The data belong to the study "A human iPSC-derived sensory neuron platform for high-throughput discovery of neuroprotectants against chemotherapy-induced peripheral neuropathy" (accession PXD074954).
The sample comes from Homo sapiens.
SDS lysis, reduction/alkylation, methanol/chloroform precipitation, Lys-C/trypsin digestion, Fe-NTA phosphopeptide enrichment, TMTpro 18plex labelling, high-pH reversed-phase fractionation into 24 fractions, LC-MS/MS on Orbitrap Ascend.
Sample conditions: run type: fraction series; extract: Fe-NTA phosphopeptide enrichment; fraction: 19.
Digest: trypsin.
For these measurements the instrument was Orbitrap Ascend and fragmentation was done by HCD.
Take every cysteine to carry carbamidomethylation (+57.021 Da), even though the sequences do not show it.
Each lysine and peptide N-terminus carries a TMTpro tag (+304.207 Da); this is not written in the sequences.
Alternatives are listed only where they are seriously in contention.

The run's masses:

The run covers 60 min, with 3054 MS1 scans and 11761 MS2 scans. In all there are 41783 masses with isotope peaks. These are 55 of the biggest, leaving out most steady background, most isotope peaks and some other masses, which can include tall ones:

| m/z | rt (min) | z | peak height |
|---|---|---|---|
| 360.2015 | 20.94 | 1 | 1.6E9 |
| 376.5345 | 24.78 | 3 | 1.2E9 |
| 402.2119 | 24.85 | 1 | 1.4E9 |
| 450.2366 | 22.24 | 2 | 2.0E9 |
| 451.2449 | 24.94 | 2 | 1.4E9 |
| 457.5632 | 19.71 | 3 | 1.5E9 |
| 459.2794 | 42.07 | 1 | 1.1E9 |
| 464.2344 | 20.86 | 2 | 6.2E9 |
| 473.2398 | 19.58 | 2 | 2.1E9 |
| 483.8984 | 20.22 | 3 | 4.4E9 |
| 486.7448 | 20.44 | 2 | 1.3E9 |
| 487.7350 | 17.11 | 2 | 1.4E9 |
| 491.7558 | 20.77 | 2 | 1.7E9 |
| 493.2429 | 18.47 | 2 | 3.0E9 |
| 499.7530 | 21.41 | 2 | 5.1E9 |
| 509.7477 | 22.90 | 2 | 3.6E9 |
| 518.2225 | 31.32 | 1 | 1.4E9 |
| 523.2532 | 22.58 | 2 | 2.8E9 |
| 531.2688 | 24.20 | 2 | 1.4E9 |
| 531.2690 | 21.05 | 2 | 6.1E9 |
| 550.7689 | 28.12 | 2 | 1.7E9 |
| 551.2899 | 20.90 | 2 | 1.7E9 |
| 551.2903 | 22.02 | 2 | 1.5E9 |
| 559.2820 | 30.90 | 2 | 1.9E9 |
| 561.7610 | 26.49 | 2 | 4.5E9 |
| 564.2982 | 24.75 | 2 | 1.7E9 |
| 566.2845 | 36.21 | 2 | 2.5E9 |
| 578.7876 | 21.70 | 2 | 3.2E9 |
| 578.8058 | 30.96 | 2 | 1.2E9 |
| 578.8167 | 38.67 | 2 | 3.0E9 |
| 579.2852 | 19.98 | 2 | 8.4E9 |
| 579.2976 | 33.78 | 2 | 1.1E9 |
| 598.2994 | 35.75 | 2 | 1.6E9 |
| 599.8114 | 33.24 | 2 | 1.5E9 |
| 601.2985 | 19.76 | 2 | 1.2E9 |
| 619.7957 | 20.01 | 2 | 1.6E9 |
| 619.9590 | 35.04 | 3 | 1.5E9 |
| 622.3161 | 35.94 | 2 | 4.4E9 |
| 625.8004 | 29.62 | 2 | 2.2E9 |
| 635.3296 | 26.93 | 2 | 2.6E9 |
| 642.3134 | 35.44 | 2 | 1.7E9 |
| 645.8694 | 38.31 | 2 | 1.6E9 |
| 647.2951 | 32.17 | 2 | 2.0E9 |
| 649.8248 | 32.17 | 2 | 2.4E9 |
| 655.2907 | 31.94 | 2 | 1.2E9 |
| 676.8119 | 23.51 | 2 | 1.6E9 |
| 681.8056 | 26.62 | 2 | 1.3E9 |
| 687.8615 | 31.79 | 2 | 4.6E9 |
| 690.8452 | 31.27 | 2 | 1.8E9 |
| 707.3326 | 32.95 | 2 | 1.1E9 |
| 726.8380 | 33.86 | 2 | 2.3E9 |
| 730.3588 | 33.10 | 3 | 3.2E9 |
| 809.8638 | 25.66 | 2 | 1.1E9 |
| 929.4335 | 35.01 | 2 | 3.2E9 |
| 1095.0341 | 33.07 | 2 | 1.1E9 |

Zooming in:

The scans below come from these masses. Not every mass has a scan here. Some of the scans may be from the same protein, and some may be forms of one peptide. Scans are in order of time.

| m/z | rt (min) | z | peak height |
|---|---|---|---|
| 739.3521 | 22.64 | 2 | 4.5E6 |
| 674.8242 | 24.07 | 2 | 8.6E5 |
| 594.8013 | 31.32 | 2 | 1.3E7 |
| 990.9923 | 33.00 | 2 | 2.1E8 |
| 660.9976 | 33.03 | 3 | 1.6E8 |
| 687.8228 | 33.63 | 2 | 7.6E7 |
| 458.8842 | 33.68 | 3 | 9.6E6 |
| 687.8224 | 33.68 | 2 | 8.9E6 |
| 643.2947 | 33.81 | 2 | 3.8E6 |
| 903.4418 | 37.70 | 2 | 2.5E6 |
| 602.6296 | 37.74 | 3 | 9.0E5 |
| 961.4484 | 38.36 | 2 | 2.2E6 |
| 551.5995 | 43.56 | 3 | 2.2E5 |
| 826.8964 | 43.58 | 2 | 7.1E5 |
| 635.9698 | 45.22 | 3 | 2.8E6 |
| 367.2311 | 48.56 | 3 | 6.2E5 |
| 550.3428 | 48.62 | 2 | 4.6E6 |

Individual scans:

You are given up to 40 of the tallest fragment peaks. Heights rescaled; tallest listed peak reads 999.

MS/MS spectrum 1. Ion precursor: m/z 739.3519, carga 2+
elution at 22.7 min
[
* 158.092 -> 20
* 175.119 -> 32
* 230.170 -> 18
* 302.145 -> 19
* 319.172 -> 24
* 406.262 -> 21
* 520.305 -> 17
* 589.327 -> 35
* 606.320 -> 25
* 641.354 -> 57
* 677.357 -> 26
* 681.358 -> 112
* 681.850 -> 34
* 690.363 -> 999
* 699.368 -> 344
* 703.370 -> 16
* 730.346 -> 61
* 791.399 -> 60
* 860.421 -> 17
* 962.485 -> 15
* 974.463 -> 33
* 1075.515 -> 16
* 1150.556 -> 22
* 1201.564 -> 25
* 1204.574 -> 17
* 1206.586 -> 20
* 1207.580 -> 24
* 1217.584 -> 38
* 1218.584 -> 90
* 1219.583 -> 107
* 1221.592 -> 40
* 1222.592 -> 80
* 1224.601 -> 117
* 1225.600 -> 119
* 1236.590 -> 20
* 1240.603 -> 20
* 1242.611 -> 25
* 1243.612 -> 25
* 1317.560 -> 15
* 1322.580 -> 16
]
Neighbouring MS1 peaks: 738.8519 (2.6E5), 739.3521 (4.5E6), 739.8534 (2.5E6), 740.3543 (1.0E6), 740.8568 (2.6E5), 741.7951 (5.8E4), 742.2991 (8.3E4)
First choice: TNS(+79.97)NASTVSGR
Est. probability: 99%
Fragment matches: 175.119: y1 | 319.172: y3 | 606.320: y6 | 677.357: y7 | 791.399: y8 | 406.262: b1 | 520.305: b2 | 158.092: y1-NH3 | 302.145: y3-NH3 | 860.421: y9-H3PO4 | 974.463: y10-H3PO4 | 589.327: b3-H3PO4 | 703.370: b4-H3PO4 | 962.485: b7-H3PO4 | 690.363: prec-H3PO4++ | 730.346: prec-H2O++

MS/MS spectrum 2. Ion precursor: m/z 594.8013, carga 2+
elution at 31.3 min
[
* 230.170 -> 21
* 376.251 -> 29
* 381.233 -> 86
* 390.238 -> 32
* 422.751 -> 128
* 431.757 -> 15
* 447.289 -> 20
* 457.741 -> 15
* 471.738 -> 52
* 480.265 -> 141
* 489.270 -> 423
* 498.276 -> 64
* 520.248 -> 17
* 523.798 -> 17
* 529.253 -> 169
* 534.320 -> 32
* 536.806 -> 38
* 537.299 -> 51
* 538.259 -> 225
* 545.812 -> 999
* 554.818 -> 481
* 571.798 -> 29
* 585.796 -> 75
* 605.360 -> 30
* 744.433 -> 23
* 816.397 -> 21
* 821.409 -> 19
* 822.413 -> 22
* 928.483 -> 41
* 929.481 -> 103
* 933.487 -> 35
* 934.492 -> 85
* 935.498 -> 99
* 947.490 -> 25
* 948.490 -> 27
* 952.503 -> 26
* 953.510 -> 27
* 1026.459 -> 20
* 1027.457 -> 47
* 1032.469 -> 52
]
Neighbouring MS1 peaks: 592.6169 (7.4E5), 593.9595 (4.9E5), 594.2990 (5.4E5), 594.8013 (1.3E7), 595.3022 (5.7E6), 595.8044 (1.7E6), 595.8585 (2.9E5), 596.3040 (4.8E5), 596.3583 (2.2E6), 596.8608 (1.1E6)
First choice: AASART(+79.97)DL
Est. probability: 99%
Fragment matches: 376.251: b1 | 447.289: b2 | 534.320: b3 | 605.360: b4 | 381.233: b5++ | 471.738: b6++ | 529.253: b7++ | 744.433: b5-NH3 | 422.751: b6-H3PO4++ | 480.265: b7-H3PO4++ | 520.248: b7-H2O++ | 545.812: prec-H3PO4++ | 585.796: prec-H2O++

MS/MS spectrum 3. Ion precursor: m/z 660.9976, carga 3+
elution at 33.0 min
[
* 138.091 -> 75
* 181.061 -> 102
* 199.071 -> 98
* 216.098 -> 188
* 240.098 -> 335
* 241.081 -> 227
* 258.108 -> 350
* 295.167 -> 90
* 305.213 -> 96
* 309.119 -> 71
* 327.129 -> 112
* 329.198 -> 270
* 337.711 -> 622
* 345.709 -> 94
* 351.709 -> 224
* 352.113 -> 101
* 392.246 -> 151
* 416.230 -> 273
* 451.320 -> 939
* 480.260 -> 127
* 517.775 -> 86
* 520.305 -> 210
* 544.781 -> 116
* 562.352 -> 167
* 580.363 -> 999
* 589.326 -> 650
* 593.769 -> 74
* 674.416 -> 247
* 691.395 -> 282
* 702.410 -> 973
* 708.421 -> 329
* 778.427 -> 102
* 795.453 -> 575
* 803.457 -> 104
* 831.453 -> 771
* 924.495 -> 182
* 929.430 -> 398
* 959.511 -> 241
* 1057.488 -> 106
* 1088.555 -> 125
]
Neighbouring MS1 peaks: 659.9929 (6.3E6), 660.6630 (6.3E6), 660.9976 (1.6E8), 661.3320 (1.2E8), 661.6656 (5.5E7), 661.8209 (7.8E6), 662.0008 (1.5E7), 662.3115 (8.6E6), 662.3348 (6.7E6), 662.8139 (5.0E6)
First choice: SQS(+79.97)IEQESQEK
Est. probability: 99%
Fragment matches: 451.320: y1 | 580.363: y2 | 708.421: y3 | 795.453: y4 | 924.495: y5 | 392.246: b1 | 520.305: b2 | 929.430: b5 | 1057.488: b6 | 562.352: y2-H2O | 691.395: y3-NH3 | 345.709: y3-H2O++ | 778.427: y4-NH3 | 517.775: y6-H2O++ | 589.326: b3-H3PO4 | 702.410: b4-H3PO4 | 831.453: b5-H3PO4 | 959.511: b6-H3PO4 | 1088.555: b7-H3PO4 | 216.098: internal SQ | 240.098: internal EQ-H2O | 258.108: internal EQ | 305.213: tag ion

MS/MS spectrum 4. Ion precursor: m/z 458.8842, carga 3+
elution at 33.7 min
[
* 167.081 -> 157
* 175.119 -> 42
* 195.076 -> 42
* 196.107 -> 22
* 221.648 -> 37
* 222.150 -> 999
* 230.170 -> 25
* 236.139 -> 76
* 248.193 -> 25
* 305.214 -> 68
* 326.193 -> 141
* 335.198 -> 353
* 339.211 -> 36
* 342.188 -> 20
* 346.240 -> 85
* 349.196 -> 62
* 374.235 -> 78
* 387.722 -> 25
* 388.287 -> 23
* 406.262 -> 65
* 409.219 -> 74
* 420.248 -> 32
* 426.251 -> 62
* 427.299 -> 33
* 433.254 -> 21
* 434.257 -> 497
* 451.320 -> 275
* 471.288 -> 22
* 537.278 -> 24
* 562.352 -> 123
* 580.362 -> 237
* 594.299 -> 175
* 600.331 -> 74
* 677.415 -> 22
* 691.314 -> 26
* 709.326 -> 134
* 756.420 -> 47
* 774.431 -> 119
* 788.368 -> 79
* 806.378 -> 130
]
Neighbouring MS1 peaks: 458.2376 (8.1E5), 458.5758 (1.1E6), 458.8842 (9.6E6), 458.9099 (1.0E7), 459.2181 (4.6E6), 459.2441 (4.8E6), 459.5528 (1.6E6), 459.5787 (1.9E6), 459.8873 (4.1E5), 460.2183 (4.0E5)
First choice: S(+79.97)PPDGQSFR
Est. probability: 99%
Fragment matches: 175.119: y1 | 409.219: y3 | 537.278: y4 | 594.299: y5 | 709.326: y6 | 806.378: y7 | 196.107: y3-H2O++ | 691.314: y6-H2O | 788.368: y7-H2O | 471.288: b2-H3PO4 | 305.214: tag ion

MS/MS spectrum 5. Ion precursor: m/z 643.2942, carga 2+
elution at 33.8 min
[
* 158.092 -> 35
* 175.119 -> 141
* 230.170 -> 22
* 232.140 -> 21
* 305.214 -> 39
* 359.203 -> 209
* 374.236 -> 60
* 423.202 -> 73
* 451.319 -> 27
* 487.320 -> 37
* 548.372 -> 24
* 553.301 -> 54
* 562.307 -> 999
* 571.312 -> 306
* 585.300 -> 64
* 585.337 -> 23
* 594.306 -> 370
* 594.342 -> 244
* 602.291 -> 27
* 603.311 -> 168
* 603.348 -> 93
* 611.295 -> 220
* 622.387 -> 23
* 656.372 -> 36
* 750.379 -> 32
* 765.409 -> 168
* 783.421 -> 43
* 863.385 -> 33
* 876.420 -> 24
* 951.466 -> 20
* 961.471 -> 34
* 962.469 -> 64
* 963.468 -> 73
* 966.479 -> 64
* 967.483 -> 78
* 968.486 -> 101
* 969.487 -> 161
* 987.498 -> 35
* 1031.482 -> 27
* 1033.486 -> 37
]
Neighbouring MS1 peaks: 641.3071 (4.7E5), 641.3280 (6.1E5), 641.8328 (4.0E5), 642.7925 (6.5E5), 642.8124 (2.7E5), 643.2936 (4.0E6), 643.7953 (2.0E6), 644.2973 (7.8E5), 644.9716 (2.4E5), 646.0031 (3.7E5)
First choice: S(+79.97)IYDTM(+15.99)R
Est. probability: 99%
Fragment matches: 175.119: y1 | 423.202: y3 | 585.300: b2 | 863.385: b4 | 158.092: y1-NH3 | 359.203: y3-CH4SO | 750.379: y6-CH4SO | 487.320: b2-H3PO4 | 765.409: b4-H3PO4 | 594.306: prec-H3PO4++ | 611.295: prec-CH4SO++ | 305.214: tag ion

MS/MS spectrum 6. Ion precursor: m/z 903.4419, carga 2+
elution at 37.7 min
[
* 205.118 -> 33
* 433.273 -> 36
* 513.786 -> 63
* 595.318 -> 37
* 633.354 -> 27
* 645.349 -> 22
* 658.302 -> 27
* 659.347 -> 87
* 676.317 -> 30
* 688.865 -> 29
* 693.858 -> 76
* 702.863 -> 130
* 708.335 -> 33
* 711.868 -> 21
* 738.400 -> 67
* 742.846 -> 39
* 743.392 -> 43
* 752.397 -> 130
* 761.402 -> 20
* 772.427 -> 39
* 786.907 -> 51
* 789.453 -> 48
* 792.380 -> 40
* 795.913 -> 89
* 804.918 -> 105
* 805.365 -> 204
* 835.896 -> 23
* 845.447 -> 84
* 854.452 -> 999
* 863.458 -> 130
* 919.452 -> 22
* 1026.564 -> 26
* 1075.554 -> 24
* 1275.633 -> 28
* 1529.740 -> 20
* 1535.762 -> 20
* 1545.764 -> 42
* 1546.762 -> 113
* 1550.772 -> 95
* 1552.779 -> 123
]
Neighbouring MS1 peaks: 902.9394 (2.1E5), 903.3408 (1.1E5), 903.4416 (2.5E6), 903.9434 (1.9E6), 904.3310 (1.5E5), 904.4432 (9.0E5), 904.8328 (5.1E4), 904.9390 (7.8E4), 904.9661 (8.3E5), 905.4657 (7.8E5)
First choice: QAERPAS(+79.97)YQSVSV
Est. probability: 99%
Fragment matches: 205.118: y2 | 433.273: b1 | 633.354: b3 | 789.453: b4 | 708.335: b9++ | 919.452: y9-H3PO4 | 1075.554: y10-H3PO4 | 1275.633: y12-H3PO4 | 772.427: b4-NH3 | 1026.564: b7-H3PO4 | 513.786: b7-H3PO4++ | 595.318: b8-H3PO4++ | 659.347: b9-H3PO4++ | 702.863: b10-H3PO4++ | 742.846: b10-H2O++ | 752.397: b11-H3PO4++ | 792.380: b11-H2O++ | 795.913: b12-H3PO4++ | 835.896: b12-H2O++ | 854.452: prec-H3PO4++

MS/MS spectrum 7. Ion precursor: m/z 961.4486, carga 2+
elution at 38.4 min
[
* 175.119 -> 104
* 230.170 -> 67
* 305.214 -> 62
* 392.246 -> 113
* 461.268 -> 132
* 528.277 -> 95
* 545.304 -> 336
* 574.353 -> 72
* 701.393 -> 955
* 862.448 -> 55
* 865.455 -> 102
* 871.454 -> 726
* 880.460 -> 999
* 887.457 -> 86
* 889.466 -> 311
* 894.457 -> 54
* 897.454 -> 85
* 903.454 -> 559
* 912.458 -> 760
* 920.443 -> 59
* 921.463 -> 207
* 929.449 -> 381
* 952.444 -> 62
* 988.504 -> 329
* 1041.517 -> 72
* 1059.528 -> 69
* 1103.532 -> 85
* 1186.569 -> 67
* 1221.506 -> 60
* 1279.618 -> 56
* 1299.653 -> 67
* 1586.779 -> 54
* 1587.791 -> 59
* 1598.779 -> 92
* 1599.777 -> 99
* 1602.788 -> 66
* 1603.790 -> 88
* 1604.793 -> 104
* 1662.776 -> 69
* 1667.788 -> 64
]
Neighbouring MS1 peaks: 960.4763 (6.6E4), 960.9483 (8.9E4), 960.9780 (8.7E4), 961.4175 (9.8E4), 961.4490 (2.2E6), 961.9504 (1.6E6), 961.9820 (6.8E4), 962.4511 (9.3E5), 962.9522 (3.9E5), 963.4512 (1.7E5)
First choice: SS(+79.97)LM(+15.99)DTADGVPVSSR
Est. probability: 95%
Fragment matches: 175.119: y1 | 545.304: y5 | 701.393: y7 | 887.457: y9 | 988.504: y10 | 1103.532: y11 | 392.246: b1 | 1221.506: b8 | 528.277: y5-NH3 | 1186.569: y12-CH4SO | 1299.653: y13-CH4SO | 461.268: b2-H3PO4 | 574.353: b3-H3PO4 | 1279.618: b10-H3PO4 | 912.458: prec-H3PO4++ | 929.449: prec-CH4SO++ | 952.444: prec-H2O++ | 305.214: tag ion

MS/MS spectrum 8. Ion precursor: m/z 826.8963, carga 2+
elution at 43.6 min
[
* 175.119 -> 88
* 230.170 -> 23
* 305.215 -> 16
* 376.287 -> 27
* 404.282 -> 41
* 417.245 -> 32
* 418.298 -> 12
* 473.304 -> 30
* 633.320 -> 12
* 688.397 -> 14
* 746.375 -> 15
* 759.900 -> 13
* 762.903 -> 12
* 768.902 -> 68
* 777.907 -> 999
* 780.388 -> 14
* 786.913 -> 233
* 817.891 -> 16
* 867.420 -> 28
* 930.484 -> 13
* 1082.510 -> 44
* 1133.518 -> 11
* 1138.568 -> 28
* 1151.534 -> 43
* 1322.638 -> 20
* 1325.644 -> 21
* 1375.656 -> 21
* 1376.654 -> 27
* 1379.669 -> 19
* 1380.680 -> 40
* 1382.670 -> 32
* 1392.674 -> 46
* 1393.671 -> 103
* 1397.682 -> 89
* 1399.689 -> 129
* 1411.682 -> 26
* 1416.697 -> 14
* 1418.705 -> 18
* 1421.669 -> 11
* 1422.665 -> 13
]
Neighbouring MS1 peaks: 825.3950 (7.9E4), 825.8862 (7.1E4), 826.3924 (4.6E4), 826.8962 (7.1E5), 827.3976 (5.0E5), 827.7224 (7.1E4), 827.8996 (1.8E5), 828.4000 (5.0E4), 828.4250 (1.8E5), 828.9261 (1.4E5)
First choice: VS(+79.97)SQSFSEIER
Est. probability: 98%
Fragment matches: 175.119: y1 | 417.245: y3 | 633.320: y5 | 780.388: y6 | 867.420: y7 | 1082.510: y9 | 404.282: b1 | 1151.534: y10-H3PO4 | 473.304: b2-H3PO4 | 688.397: b4-H3PO4 | 1138.568: b8-H3PO4 | 376.287: a1 | 777.907: prec-H3PO4++ | 817.891: prec-H2O++ | 305.215: tag ion

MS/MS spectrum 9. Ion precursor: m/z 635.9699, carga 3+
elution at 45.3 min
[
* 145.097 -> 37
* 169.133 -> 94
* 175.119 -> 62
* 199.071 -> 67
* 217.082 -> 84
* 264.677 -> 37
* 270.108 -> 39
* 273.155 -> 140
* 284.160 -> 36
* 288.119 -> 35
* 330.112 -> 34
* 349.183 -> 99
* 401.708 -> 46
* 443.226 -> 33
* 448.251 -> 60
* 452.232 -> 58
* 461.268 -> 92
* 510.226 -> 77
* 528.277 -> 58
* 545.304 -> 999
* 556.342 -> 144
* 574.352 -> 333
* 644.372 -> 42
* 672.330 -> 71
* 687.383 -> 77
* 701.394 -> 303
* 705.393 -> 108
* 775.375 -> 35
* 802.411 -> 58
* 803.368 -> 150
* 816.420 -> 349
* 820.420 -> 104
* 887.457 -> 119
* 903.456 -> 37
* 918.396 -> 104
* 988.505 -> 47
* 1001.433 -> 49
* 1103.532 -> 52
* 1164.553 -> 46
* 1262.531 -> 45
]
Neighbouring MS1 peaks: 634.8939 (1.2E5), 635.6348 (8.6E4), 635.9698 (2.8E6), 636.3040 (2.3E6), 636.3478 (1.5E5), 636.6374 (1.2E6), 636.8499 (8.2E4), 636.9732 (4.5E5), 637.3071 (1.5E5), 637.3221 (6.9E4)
Relative to scan 7, this peptide measures about 15.99 Da lighter. Recurring here: that scan's y1, y5, y7, y9, y10 and y11.
First choice: SS(+79.97)LMDTADGVPVSSR
Est. probability: 55%
Could also be: S(+79.97)SLMDTADGVPVSSR [45%]
Fragment matches (best match): 175.119: y1 | 349.183: y3 | 448.251: y4 | 545.304: y5 | 273.155: y5++ | 644.372: y6 | 701.394: y7 | 816.420: y8 | 887.457: y9 | 988.505: y10 | 1103.532: y11 | 672.330: b3 | 803.368: b4 | 918.396: b5 | 1262.531: b9 | 528.277: y5-NH3 | 461.268: b2-H3PO4 | 574.352: b3-H3PO4 | 705.393: b4-H3PO4 | 820.420: b5-H3PO4 | 1001.433: b6-H2O | 1164.553: b9-H3PO4 | 775.375: a4 | 199.071: internal DT-H2O | 217.082: internal DT | 270.108: internal DTA-H2O | 284.160: internal PVS | 288.119: internal DTA

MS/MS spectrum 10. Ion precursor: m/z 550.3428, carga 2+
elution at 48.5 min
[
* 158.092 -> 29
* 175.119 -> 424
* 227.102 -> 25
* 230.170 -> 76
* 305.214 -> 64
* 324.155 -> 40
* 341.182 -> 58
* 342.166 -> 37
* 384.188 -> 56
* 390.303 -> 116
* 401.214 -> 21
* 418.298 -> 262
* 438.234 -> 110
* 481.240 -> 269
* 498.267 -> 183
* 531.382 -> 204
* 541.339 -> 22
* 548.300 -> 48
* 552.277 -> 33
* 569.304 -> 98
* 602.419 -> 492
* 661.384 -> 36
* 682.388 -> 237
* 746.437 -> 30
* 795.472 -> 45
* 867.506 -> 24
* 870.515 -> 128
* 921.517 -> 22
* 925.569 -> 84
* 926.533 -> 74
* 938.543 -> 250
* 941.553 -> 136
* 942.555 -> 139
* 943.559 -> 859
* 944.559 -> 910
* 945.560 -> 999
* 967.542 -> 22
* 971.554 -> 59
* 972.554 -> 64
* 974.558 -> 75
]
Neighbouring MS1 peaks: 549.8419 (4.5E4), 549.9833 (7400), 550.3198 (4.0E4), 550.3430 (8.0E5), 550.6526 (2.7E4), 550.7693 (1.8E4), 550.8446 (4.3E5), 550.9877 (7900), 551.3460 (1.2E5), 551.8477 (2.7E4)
First choice: IIAPPER
Est. probability: 98%
Fragment matches: 175.119: y1 | 401.214: y3 | 498.267: y4 | 569.304: y5 | 682.388: y6 | 418.298: b1 | 531.382: b2 | 602.419: b3 | 925.569: b6 | 158.092: y1-NH3 | 384.188: y3-NH3 | 481.240: y4-NH3 | 552.277: y5-NH3 | 390.303: a1 | 541.339: prec-H2O++ | 324.155: internal PPE | 305.214: tag ion

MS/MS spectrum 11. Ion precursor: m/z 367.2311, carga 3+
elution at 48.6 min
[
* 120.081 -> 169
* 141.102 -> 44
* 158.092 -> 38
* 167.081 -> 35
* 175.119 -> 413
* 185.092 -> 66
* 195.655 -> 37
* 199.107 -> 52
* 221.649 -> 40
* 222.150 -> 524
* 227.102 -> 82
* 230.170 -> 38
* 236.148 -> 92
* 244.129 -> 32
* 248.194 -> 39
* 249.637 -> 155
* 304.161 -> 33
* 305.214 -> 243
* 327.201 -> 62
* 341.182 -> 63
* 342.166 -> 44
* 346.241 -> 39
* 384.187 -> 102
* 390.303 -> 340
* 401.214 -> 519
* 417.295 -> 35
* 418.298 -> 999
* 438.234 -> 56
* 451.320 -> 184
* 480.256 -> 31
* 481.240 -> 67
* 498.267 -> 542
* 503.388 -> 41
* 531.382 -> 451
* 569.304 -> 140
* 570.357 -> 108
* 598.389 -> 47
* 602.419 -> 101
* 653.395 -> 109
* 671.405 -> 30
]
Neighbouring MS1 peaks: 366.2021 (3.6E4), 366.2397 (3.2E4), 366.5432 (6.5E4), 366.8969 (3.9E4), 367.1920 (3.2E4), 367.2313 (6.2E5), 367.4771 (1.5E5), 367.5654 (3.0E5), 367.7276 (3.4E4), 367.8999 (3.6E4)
The same neutral mass as scan 10, in a different charge state and at about the same time. Recurring here: scan 10's b1, b2, b3, y1, y3, y4 and y5.
First choice: IIAPPER
Est. probability: 99%
Fragment matches: 175.119: y1 | 304.161: y2 | 401.214: y3 | 498.267: y4 | 249.637: y4++ | 569.304: y5 | 418.298: b1 | 531.382: b2 | 602.419: b3 | 158.092: y1-NH3 | 384.187: y3-NH3 | 480.256: y4-H2O | 481.240: y4-NH3 | 390.303: a1 | 503.388: a2 | 199.107: internal PE-CO | 227.102: internal PE | 305.214: tag ion

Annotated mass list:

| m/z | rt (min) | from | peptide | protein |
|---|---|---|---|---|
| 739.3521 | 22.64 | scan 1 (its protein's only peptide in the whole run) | TNS(+79.97)NASTVSGR | FOXO3 (rests on one peptide) |
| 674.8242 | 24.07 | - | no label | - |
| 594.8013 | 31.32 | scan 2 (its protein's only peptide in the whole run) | AASART(+79.97)DL | MANF (rests on one peptide) |
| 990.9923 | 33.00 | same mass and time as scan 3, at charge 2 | SQS(+79.97)IEQESQEK | PRPF38B |
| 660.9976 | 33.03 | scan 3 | SQS(+79.97)IEQESQEK | PRPF38B |
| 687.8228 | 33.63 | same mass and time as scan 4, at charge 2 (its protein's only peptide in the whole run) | S(+79.97)PPDGQSFR | SH3BP2 (rests on one peptide) |
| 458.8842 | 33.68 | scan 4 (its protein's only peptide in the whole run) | S(+79.97)PPDGQSFR | SH3BP2 (rests on one peptide) |
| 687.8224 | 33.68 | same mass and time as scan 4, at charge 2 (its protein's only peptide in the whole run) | S(+79.97)PPDGQSFR | SH3BP2 (rests on one peptide) |
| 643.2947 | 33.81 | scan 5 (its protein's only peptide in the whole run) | S(+79.97)IYDTM(+15.99)R | MACF1 (rests on one peptide) |
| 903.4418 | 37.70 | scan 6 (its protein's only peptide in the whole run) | QAERPAS(+79.97)YQSVSV | SRR (rests on one peptide) |
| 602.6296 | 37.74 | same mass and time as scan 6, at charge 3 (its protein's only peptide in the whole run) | QAERPAS(+79.97)YQSVSV | SRR (rests on one peptide) |
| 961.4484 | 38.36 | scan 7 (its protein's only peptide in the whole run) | SS(+79.97)LM(+15.99)DTADGVPVSSR | DIP2B (rests on one peptide) |
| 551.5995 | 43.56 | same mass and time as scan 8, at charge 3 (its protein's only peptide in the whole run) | VS(+79.97)SQSFSEIER | ARFGAP2 (rests on one peptide) |
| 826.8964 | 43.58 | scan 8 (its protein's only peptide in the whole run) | VS(+79.97)SQSFSEIER | ARFGAP2 (rests on one peptide) |
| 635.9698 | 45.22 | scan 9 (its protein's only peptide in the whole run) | SS(+79.97)LMDTADGVPVSSR (site uncertain) | DIP2B (rests on one peptide) |
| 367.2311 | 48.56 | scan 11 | IIAPPER | ACTB (or a close relative) |
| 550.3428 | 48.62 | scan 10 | IIAPPER | ACTB (or a close relative) |